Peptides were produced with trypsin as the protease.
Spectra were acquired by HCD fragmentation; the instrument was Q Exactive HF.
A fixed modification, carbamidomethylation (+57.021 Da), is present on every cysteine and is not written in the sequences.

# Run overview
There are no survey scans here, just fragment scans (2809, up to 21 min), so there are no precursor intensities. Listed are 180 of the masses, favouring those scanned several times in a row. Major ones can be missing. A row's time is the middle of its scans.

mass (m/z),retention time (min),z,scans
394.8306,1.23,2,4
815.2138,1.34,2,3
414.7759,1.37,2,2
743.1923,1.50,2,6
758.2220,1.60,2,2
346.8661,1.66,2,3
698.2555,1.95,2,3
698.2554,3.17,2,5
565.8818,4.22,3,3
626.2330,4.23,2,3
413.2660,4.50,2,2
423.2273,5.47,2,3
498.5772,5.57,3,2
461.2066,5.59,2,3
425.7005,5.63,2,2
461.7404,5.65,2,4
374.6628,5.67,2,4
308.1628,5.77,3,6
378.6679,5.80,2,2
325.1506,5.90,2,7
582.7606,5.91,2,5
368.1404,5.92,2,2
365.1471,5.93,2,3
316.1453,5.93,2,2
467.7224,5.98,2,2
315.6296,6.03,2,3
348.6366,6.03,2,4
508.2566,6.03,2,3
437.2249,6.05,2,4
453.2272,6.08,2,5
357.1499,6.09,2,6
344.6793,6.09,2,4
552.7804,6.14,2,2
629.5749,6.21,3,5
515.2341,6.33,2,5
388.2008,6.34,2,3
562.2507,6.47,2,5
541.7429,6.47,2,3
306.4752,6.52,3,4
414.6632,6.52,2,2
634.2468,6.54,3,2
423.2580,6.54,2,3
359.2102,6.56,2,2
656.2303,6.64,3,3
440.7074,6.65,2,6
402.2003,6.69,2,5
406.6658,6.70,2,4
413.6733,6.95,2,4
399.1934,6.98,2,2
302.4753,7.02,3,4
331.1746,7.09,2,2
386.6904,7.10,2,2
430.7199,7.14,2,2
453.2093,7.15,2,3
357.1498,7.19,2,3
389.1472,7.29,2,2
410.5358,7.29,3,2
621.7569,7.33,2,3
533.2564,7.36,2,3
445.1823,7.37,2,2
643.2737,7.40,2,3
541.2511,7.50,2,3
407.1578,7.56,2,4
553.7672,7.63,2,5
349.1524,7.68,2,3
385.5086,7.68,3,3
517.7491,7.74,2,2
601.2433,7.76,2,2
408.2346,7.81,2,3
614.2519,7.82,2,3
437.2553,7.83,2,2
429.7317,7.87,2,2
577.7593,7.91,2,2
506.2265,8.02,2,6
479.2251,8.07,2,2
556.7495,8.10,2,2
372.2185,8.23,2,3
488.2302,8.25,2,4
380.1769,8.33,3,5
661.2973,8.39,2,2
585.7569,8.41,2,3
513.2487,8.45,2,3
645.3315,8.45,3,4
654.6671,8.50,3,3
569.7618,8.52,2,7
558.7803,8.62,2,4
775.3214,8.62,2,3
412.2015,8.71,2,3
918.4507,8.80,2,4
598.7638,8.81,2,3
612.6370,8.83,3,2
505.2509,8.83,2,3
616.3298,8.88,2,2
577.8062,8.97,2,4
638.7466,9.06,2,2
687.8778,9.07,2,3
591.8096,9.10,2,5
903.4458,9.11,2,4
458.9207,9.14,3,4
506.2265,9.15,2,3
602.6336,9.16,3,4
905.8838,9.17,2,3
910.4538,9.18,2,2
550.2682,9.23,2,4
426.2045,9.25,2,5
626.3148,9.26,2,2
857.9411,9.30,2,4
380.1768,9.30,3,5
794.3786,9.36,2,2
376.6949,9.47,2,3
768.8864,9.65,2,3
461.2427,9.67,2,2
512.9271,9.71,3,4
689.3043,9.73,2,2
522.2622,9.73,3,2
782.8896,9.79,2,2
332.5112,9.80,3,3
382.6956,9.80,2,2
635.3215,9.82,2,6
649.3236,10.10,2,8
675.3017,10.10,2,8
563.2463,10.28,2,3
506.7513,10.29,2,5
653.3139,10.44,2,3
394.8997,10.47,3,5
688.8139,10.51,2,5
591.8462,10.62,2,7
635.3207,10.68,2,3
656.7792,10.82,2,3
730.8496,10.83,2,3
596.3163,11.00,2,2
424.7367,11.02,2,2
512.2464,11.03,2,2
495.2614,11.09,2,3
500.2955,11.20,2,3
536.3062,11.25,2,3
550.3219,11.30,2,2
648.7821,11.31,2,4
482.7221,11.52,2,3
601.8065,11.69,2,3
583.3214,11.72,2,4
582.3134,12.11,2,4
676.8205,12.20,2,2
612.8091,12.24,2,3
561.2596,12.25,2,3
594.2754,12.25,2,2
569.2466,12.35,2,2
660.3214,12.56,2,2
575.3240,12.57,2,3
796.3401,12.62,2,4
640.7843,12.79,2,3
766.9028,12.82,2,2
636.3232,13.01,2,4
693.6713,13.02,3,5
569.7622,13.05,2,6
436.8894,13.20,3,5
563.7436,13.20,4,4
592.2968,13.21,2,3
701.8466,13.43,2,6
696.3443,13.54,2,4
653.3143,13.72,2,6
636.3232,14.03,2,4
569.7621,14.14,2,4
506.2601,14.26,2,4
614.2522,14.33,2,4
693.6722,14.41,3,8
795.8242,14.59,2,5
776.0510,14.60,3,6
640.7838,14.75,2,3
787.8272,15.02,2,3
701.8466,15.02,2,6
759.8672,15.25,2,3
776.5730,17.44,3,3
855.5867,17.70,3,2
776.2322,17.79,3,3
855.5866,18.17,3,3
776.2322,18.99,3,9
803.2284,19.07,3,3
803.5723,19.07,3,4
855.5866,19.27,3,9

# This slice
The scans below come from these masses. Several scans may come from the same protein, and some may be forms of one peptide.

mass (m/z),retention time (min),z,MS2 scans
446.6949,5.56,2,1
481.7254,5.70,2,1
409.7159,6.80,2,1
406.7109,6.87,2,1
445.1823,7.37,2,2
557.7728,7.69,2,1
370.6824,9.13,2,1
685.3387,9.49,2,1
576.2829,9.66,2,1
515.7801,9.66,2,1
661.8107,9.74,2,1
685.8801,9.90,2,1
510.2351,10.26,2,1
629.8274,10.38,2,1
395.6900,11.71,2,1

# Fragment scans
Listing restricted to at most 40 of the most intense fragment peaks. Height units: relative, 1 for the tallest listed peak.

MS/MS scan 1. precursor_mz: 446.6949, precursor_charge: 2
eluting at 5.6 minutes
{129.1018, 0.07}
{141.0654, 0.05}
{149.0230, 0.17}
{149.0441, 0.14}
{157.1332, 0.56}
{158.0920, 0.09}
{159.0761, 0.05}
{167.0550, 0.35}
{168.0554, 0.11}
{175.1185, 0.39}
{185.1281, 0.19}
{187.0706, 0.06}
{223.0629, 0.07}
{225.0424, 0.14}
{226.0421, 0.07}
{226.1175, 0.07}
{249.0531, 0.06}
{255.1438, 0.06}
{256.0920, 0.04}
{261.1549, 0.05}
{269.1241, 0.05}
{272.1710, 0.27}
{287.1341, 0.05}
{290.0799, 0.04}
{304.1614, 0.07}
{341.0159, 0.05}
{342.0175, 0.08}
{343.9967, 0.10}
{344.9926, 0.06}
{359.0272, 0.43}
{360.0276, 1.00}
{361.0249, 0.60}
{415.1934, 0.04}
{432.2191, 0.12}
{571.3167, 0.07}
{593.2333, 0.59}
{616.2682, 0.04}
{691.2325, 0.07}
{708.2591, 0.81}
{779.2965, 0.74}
Assigned peaks: 175.1185: y1; 304.1614: y2; 593.2333: y4; 708.2591: y5; 779.2965: y6; 185.1281: b2; 158.0920: y1-NH3; 287.1341: y2-NH3; 415.1934: y3-H2O; 691.2325: y5-NH3; 157.1332: a2; 159.0761: AD-CO internal; 187.0706: AD internal; 290.0799: CQ[+0.9840] internal
Matches:
#1 LADCQ[+0.9840]ER (firm)

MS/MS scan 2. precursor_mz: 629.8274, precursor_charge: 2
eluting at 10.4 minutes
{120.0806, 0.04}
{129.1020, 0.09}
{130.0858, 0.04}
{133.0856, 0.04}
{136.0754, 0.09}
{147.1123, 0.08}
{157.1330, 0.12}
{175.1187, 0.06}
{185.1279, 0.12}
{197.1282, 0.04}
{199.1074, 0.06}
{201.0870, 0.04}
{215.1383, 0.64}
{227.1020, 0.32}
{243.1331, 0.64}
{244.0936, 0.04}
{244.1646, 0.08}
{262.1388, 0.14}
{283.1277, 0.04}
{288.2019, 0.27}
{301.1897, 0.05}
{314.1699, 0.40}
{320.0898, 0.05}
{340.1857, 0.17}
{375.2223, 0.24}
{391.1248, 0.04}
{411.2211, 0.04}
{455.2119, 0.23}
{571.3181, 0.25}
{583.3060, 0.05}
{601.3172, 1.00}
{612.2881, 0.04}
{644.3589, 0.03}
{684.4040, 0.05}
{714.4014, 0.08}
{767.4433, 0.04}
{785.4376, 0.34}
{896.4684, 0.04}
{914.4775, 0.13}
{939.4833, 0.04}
Assigned peaks: 175.1187: y1; 288.2019: y2; 571.3181: y5; 684.4040: y6; 185.1279: b2; 767.4433: y7-CH4SO; 939.4833: y9-CH4SO; 157.1330: a2
Matches:
#1 LAAGDM[+15.9949]IPADLR (good)

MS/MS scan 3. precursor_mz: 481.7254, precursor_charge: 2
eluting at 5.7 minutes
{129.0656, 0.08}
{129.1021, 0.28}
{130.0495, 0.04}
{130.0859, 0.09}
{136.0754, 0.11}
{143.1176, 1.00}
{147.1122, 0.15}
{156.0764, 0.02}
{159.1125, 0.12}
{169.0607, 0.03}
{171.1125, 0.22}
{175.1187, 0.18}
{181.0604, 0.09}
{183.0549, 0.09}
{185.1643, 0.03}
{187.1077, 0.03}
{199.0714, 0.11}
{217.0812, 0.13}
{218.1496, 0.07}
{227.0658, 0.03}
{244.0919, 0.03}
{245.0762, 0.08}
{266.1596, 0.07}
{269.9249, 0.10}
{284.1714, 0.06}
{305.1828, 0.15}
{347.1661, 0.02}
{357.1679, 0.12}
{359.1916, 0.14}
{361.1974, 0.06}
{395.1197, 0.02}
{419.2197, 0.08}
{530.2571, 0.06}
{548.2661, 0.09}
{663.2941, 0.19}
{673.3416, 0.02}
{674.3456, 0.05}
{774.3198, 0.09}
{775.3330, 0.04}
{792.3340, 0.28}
Assigned peaks: 147.1122: y1; 218.1496: y2; 305.1828: y3; 419.2197: y4; 548.2661: y5; 663.2941: y6; 792.3340: y7; 171.1125: b2; 129.1021: y1-H2O; 130.0859: y1-NH3; 530.2571: y5-H2O; 774.3198: y7-H2O; 143.1176: a2; 217.0812: ED-CO internal; 227.0658: ED-H2O internal; 244.0919: EN internal; 245.0762: ED internal
Matches:
#1 GLEDENSAK (firm)

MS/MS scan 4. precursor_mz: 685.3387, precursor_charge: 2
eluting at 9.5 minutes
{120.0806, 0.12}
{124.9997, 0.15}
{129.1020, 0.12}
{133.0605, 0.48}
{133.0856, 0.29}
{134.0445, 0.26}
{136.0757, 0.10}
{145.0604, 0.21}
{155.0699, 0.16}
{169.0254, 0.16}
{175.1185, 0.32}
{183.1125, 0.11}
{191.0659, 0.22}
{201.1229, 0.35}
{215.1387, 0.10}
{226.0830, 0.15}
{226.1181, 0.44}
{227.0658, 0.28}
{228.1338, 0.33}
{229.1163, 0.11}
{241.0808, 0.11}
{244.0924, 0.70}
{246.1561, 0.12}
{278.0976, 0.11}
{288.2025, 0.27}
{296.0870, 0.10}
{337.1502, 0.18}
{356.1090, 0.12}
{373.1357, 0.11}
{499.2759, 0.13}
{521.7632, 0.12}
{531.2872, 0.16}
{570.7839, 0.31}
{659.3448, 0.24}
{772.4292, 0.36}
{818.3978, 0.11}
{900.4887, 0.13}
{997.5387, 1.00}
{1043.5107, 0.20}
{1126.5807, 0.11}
Assigned peaks: 175.1185: y1; 288.2025: y2; 531.2872: y4; 659.3448: y5; 772.4292: y6; 900.4887: y7; 997.5387: y8; 499.2759: y8^2+; 1126.5807: y9; 244.0924: b2; 373.1357: b3; 226.0830: b2-H2O; 227.0658: b2-NH3; 356.1090: b3-NH3; 226.1181: PQ internal
Matches:
#1 DQEPQLQNEIR (firm)

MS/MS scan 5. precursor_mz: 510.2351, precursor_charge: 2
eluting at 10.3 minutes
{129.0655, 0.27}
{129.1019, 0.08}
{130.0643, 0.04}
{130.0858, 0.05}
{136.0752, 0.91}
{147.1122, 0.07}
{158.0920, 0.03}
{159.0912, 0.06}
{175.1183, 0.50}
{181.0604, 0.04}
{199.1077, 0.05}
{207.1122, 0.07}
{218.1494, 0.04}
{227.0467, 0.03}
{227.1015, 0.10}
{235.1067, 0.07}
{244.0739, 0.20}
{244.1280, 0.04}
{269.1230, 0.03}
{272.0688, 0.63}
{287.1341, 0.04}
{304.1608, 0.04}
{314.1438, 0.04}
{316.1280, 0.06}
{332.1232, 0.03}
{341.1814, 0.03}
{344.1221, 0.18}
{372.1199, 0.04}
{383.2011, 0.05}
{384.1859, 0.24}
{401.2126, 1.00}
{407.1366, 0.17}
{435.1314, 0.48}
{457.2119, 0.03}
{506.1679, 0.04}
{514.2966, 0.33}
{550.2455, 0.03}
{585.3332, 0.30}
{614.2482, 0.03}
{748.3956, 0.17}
Assigned peaks: 175.1183: y1; 304.1608: y2; 401.2126: y3; 514.2966: y4; 585.3332: y5; 748.3956: y6; 272.0688: b2; 435.1314: b3; 506.1679: b4; 158.0920: y1-NH3; 287.1341: y2-NH3; 383.2011: y3-H2O; 384.1859: y3-NH3; 244.0739: a2; 407.1366: a3; 199.1077: PE-CO internal; 207.1122: YA-CO internal; 227.1015: PE internal; 235.1067: YA internal; 136.0752: immonium Y
Matches:
#1 [-17.0265]-QCYALPER (firm)

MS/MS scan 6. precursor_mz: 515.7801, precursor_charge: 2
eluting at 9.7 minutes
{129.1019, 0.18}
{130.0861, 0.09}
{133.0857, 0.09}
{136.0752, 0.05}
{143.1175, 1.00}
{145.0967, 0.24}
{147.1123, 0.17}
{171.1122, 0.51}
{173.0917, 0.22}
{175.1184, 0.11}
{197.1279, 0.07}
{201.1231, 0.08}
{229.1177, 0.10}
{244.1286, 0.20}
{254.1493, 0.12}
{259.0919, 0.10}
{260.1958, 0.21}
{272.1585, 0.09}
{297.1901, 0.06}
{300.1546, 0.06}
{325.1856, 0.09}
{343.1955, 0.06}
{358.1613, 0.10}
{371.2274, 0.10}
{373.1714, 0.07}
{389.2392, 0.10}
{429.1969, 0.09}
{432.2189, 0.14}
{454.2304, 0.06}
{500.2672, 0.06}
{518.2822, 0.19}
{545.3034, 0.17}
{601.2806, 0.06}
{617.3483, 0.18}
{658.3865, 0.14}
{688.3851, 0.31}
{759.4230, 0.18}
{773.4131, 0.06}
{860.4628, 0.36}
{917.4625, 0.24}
Assigned peaks: 175.1184: y1; 432.2189: y3; 545.3034: y4; 658.3865: y5; 773.4131: y6; 917.4625: y8; 171.1122: b2; 373.1714: b4; 143.1175: a2; 201.1231: DL-CO internal; 229.1177: DL internal
Matches:
#1 LGSDLIQER (firm)

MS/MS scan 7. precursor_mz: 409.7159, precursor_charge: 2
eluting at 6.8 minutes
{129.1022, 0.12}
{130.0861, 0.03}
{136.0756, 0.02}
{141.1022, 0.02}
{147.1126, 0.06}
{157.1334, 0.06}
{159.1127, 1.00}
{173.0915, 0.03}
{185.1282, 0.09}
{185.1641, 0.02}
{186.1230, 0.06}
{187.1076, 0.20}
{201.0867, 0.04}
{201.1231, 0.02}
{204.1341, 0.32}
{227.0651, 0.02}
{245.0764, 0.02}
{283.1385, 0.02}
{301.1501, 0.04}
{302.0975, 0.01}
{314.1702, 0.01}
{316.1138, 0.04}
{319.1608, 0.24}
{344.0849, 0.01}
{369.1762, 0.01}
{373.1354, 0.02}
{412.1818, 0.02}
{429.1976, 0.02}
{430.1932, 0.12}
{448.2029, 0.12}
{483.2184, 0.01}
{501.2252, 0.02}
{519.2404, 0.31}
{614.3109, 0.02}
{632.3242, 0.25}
Assigned peaks: 147.1126: y1; 204.1341: y2; 319.1608: y3; 448.2029: y4; 519.2404: y5; 632.3242: y6; 187.1076: b2; 129.1022: y1-H2O; 130.0861: y1-NH3; 186.1230: y2-H2O; 301.1501: y3-H2O; 430.1932: y4-H2O; 501.2252: y5-H2O; 614.3109: y6-H2O; 159.1127: a2; 157.1334: IA-CO internal; 173.0915: AE-CO internal; 185.1282: IA internal; 201.0867: AE internal; 227.0651: ED-H2O internal; 245.0764: ED internal; 302.0975: EDG internal; 314.1702: IAE internal; 316.1138: AED internal; 373.1354: AEDG internal; 429.1976: IAED internal
Matches:
#1 SVIAEDGK (firm)

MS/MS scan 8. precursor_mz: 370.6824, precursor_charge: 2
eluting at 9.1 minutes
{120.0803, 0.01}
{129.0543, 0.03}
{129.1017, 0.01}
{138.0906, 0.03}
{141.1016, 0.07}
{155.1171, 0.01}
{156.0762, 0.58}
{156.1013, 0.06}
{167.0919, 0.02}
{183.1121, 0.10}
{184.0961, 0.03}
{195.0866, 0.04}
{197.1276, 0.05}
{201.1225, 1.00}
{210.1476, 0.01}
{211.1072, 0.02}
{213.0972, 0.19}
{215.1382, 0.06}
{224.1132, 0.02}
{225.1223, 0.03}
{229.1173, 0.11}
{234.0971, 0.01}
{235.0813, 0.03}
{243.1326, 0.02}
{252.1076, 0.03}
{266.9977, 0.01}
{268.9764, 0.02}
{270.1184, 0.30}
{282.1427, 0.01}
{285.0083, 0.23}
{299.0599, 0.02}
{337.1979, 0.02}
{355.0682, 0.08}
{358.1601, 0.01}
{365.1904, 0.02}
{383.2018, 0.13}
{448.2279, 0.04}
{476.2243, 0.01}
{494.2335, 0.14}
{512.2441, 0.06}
Assigned peaks: 156.0762: y1; 213.0972: y2; 270.1184: y3; 383.2018: y4; 512.2441: y5; 229.1173: b2; 358.1601: b3; 195.0866: y2-H2O; 252.1076: y3-H2O; 365.1904: y4-H2O; 494.2335: y5-H2O; 211.1072: b2-H2O; 201.1225: a2; 215.1382: LE-CO internal; 225.1223: LE-H2O internal; 243.1326: LE internal
Matches:
#1 DLELGGH (firm)

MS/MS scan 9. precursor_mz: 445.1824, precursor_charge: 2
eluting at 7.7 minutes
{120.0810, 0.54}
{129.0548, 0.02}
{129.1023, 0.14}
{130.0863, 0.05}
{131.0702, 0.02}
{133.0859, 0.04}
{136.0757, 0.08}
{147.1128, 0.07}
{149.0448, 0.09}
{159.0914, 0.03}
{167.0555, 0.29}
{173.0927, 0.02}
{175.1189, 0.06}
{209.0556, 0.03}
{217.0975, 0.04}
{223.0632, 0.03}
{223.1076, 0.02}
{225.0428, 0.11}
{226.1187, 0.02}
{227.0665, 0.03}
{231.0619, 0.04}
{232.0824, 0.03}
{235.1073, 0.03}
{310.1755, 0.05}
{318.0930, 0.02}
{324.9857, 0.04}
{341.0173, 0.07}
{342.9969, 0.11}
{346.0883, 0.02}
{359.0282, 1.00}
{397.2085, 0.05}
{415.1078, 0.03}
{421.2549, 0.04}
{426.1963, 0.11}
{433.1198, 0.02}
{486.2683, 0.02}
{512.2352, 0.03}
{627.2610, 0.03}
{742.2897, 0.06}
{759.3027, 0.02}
Assigned peaks: 147.1128: y1; 310.1755: y2; 397.2085: y3; 512.2352: y4; 627.2610: y5; 742.2897: y6; 129.1023: y1-H2O; 130.0863: y1-NH3; 235.1073: a2; 318.0930: DN[+0.9840]S internal; 346.0883: DDN[+0.9840] internal; 433.1198: DDN[+0.9840]S internal; 120.0810: immonium F; 136.0757: immonium Y
Matches:
#1 FDDN[+0.9840]SYK (firm)

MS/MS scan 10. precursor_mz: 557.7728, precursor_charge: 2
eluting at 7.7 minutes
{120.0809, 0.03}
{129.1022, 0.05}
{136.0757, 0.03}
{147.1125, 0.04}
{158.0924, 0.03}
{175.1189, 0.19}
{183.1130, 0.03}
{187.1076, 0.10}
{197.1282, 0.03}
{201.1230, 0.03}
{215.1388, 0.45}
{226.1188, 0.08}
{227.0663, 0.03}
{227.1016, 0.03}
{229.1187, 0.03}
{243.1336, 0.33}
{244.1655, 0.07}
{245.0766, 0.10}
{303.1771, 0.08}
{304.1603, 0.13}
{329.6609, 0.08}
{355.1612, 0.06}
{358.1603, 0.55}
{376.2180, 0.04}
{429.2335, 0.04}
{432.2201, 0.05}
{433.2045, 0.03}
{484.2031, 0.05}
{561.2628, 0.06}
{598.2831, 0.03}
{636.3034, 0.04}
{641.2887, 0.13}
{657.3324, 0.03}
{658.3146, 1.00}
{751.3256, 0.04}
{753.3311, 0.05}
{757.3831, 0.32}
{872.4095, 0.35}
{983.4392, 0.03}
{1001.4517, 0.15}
Assigned peaks: 175.1189: y1; 304.1603: y2; 433.2045: y3; 561.2628: y4; 658.3146: y5; 329.6609: y5^2+; 757.3831: y6; 872.4095: y7; 1001.4517: y8; 243.1336: b2; 358.1603: b3; 158.0924: y1-NH3; 641.2887: y5-NH3; 983.4392: y8-H2O; 215.1388: a2; 197.1282: VP internal; 226.1188: PQ internal; 227.0663: ED-H2O internal; 245.0766: ED internal; 355.1612: PQE internal; 484.2031: PQEQ[+0.9840] internal
Matches:
#1 IEDVPQEQ[+0.9840]R (tentative)
#2 IEDVPQ[+0.9840]EQR (tentative)

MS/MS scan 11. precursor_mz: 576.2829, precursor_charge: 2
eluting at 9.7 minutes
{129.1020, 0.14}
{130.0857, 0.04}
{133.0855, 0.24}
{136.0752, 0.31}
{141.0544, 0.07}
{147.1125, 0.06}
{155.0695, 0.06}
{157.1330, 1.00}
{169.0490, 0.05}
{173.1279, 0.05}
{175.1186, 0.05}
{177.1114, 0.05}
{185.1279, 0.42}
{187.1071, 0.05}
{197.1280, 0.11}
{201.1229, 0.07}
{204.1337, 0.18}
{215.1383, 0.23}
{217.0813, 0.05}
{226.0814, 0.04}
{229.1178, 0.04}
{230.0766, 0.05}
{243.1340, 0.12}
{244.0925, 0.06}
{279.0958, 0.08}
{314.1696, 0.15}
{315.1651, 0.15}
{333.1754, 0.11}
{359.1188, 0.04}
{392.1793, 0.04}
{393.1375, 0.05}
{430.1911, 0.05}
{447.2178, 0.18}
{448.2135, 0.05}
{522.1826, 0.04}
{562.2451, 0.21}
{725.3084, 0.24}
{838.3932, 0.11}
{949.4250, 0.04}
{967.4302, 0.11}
Assigned peaks: 147.1125: y1; 204.1337: y2; 333.1754: y3; 447.2178: y4; 562.2451: y5; 725.3084: y6; 838.3932: y7; 967.4302: y8; 185.1279: b2; 314.1696: b3; 129.1020: y1-H2O; 130.0857: y1-NH3; 187.1071: y2-NH3; 315.1651: y3-H2O; 430.1911: y4-NH3; 949.4250: y8-H2O; 157.1330: a2; 215.1383: IE-CO internal; 226.0814: NE-H2O internal; 230.0766: DN internal; 243.1340: IE internal; 244.0925: NE internal; 279.0958: YD internal; 359.1188: DNE internal; 392.1793: LYD internal; 393.1375: YDN internal; 522.1826: YDNE internal; 136.0752: immonium Y
Matches:
#1 AIELYDNEGK (firm)

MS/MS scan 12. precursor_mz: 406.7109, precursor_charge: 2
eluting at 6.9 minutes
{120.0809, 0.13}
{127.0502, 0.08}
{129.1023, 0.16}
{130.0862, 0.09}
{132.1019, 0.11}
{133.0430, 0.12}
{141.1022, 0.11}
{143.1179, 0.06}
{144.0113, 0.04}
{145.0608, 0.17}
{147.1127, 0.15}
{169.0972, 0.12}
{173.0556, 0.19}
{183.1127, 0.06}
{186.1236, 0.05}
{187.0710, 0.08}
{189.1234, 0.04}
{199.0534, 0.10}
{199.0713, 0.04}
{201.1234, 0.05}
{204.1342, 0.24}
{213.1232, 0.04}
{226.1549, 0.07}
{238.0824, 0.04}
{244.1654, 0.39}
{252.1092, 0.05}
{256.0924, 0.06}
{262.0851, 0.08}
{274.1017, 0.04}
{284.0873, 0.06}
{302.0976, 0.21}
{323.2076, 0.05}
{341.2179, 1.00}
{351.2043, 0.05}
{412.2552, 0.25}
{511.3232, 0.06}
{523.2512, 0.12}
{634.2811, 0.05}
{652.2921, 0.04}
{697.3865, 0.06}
Assigned peaks: 147.1127: y1; 244.1654: y2; 341.2179: y3; 412.2552: y4; 511.3232: y5; 697.3865: y7; 173.0556: b2; 302.0976: b3; 129.1023: y1-H2O; 130.0862: y1-NH3; 226.1549: y2-H2O; 323.2076: y3-H2O; 284.0873: b3-H2O; 145.0608: a2; 274.1017: a3; 141.1022: AP-CO internal; 169.0972: AP internal; 187.0710: GE internal
Matches:
#1 N[+0.9840]GEVAPPK (firm)

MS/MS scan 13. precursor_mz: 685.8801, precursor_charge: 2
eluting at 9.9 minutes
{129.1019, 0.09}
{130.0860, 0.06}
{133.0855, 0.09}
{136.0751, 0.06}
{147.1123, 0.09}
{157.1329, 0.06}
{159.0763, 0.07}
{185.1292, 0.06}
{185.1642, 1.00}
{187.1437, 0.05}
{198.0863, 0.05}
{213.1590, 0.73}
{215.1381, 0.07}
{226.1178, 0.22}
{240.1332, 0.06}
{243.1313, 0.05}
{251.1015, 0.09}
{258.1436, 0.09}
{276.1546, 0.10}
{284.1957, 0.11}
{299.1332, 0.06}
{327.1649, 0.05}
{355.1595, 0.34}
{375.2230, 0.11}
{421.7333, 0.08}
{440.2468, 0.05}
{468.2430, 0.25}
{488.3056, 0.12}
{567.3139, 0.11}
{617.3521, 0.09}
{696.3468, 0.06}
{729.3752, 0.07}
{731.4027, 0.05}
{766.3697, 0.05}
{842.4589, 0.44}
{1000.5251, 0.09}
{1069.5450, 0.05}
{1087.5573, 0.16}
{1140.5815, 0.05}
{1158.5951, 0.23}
Assigned peaks: 147.1123: y1; 276.1546: y2; 375.2230: y3; 488.3056: y4; 617.3521: y5; 842.4589: y7; 421.7333: y7^2+; 1000.5251: y9; 1087.5573: y10; 1158.5951: y11; 213.1590: b2; 284.1957: b3; 129.1019: y1-H2O; 130.0860: y1-NH3; 258.1436: y2-H2O; 1069.5450: y10-H2O; 1140.5815: y11-H2O; 185.1642: a2; 157.1329: LA-CO internal; 159.0763: AS internal; 185.1292: LA internal; 215.1381: EL-CO internal; 226.1178: PQ internal; 243.1313: EL internal; 327.1649: TPQ internal; 355.1595: PQE internal; 468.2430: PQEL internal; 567.3139: PQELV internal
Matches:
#1 VLASGTPQELVEK (firm)

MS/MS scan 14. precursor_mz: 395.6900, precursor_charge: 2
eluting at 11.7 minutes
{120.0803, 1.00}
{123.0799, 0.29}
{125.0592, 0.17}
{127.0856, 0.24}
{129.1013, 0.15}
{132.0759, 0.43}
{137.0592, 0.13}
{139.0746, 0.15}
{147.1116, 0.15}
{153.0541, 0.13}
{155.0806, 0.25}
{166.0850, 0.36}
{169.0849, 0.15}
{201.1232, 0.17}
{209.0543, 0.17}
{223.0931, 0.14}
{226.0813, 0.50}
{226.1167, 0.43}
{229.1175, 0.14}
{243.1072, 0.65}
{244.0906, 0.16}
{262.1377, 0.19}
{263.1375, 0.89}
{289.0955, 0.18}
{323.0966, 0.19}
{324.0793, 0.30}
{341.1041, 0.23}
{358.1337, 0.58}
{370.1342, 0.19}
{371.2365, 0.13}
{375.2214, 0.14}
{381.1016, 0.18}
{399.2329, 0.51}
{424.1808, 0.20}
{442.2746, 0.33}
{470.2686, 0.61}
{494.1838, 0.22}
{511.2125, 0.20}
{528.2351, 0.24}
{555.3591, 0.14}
Assigned peaks: 166.0850: y1; 263.1375: y2; 243.1072: b2; 358.1337: b3; 528.2351: b5; 226.0813: b2-NH3; 341.1041: b3-NH3; 511.2125: b5-NH3; 127.0856: GP-CO internal; 155.0806: GP internal; 201.1232: DL-CO internal; 229.1175: DL internal; 244.0906: QD internal; 120.0803: immonium F
Matches:
#1 NQDLGPF (good)

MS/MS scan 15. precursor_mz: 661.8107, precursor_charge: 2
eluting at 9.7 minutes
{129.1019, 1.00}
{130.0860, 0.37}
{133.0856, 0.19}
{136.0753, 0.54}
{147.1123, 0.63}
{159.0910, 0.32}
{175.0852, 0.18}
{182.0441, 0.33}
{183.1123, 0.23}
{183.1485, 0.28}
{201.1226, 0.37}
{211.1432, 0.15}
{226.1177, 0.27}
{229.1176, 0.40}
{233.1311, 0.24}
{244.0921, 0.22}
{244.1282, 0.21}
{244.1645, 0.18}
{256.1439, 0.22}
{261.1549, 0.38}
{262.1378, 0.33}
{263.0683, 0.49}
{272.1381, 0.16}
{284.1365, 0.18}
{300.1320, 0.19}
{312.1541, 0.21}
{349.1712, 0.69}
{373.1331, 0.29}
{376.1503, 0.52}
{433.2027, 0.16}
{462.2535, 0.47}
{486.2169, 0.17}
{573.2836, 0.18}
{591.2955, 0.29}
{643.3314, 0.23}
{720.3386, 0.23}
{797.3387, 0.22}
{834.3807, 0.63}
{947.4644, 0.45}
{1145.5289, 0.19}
Assigned peaks: 147.1123: y1; 262.1378: y2; 349.1712: y3; 462.2535: y4; 591.2955: y5; 720.3386: y6; 834.3807: y7; 947.4644: y8; 229.1176: b2; 376.1503: b3; 129.1019: y1-H2O; 130.0860: y1-NH3; 244.1282: y2-H2O; 573.2836: y5-H2O; 1145.5289: y10-CH4SO; 312.1541: b3-CH4SO; 201.1226: a2; 244.0921: NE internal; 263.0683: DM[+15.9949] internal; 373.1331: NEE internal; 486.2169: LNEE internal
Matches:
#1 LDM[+15.9949]LNEELSDK (firm)

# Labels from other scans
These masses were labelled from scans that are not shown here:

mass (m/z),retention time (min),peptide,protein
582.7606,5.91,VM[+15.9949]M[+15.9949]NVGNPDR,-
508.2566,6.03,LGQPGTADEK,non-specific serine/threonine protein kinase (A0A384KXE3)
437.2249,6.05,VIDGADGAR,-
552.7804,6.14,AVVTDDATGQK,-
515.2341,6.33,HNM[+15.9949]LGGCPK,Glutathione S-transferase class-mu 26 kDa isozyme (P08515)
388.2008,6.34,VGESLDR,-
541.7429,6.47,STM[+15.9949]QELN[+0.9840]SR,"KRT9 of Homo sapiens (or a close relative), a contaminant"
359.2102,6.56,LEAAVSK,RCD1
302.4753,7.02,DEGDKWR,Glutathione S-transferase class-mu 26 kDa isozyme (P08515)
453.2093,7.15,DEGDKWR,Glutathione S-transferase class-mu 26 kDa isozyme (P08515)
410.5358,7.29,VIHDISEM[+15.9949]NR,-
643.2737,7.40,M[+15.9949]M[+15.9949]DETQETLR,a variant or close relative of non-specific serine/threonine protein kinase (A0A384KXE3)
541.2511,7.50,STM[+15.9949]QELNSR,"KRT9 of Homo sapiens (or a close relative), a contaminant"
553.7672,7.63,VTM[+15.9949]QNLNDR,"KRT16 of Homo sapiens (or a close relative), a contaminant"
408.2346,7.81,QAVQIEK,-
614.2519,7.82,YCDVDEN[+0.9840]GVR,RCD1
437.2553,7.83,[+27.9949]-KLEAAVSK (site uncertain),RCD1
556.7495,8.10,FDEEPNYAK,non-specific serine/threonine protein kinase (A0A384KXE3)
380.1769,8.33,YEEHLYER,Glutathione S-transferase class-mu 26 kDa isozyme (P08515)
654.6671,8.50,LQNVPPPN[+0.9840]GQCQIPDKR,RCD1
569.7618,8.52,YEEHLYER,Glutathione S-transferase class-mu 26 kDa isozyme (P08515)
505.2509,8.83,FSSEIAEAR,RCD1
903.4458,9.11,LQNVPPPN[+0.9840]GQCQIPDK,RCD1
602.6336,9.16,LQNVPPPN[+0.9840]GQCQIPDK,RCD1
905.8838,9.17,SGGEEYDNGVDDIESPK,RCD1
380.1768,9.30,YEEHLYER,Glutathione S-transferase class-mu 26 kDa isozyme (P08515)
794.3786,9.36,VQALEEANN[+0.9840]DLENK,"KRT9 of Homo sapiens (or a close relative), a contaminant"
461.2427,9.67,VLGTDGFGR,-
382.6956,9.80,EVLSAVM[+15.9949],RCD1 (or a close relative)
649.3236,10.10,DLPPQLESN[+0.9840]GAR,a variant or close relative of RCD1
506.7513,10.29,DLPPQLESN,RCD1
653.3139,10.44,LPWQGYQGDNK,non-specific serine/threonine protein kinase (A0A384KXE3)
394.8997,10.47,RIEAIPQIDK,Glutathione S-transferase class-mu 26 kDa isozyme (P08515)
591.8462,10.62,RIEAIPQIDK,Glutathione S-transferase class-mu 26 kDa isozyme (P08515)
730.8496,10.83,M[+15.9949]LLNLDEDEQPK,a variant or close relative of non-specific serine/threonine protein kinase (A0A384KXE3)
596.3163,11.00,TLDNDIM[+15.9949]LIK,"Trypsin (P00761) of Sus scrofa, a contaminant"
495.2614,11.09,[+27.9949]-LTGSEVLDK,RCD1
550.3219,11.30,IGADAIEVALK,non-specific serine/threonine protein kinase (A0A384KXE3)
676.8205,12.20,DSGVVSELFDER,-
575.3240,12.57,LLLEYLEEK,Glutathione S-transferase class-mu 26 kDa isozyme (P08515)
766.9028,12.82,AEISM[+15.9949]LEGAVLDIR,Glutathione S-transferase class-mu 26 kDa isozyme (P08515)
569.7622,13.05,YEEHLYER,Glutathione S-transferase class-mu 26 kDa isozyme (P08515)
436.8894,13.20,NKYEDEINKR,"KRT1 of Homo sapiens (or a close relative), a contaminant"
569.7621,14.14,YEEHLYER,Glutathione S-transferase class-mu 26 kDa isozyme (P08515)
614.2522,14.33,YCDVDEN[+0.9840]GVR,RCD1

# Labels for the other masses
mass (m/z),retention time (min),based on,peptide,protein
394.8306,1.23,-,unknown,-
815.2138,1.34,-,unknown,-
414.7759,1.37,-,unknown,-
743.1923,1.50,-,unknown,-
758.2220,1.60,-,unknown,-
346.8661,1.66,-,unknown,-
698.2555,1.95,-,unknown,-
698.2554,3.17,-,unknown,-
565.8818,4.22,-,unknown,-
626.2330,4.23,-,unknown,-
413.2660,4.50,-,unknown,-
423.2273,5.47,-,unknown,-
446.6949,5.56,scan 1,LADCQ[+0.9840]ER,-
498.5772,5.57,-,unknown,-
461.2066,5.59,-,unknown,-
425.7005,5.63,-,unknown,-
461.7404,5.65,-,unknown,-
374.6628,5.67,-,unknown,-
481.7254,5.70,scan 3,GLEDENSAK,-
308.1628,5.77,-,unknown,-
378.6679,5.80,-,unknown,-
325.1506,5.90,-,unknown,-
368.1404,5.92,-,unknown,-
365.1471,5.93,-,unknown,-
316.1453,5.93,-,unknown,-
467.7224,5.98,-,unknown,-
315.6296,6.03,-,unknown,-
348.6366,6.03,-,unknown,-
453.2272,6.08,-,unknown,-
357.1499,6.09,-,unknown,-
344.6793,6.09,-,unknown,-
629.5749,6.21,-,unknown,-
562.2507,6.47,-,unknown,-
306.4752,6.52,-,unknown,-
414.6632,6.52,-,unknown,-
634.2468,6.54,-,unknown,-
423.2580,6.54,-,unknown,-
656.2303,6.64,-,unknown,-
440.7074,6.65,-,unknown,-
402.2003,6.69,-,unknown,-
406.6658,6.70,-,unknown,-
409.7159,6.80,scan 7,SVIAEDGK,-
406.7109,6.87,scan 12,N[+0.9840]GEVAPPK,-
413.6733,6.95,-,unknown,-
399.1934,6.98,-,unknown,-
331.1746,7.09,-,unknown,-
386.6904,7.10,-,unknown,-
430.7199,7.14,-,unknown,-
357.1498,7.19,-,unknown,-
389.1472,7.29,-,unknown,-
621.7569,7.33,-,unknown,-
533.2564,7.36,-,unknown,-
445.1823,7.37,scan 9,FDDN[+0.9840]SYK,-
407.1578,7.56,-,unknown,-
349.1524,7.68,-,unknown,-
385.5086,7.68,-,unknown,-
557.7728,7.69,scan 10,IEDVPQEQ[+0.9840]R (site uncertain),-
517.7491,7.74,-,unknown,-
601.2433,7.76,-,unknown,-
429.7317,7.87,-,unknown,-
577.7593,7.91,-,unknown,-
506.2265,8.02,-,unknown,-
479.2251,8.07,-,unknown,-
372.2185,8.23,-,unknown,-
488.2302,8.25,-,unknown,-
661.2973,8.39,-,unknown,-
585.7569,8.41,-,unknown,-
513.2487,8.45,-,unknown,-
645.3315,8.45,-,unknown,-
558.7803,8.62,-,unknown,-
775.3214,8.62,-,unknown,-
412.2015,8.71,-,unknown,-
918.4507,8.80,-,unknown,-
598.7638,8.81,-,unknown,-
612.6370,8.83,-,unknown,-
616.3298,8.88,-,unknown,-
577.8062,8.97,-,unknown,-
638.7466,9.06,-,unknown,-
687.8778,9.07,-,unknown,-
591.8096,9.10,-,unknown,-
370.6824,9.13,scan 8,DLELGGH,-
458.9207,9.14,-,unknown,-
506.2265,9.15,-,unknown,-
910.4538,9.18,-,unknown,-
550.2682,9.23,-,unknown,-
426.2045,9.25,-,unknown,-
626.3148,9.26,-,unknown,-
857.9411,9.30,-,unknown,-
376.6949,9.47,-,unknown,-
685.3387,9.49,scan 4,DQEPQLQNEIR,-
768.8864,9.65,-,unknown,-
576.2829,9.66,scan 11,AIELYDNEGK,-
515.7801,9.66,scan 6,LGSDLIQER,-
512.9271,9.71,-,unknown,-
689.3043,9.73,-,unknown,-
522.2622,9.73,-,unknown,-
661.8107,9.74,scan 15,LDM[+15.9949]LNEELSDK,-
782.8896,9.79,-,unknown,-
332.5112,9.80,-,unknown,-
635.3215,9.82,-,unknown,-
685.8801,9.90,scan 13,VLASGTPQELVEK,-
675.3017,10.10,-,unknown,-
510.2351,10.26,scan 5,[-17.0265]-QCYALPER,-
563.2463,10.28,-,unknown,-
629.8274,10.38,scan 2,LAAGDM[+15.9949]IPADLR,-
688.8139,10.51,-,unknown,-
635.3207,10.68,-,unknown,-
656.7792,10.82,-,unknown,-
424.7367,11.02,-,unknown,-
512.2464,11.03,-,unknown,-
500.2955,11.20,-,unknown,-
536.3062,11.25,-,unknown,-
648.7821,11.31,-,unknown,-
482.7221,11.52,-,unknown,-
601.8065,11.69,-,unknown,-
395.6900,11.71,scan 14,NQDLGPF,-
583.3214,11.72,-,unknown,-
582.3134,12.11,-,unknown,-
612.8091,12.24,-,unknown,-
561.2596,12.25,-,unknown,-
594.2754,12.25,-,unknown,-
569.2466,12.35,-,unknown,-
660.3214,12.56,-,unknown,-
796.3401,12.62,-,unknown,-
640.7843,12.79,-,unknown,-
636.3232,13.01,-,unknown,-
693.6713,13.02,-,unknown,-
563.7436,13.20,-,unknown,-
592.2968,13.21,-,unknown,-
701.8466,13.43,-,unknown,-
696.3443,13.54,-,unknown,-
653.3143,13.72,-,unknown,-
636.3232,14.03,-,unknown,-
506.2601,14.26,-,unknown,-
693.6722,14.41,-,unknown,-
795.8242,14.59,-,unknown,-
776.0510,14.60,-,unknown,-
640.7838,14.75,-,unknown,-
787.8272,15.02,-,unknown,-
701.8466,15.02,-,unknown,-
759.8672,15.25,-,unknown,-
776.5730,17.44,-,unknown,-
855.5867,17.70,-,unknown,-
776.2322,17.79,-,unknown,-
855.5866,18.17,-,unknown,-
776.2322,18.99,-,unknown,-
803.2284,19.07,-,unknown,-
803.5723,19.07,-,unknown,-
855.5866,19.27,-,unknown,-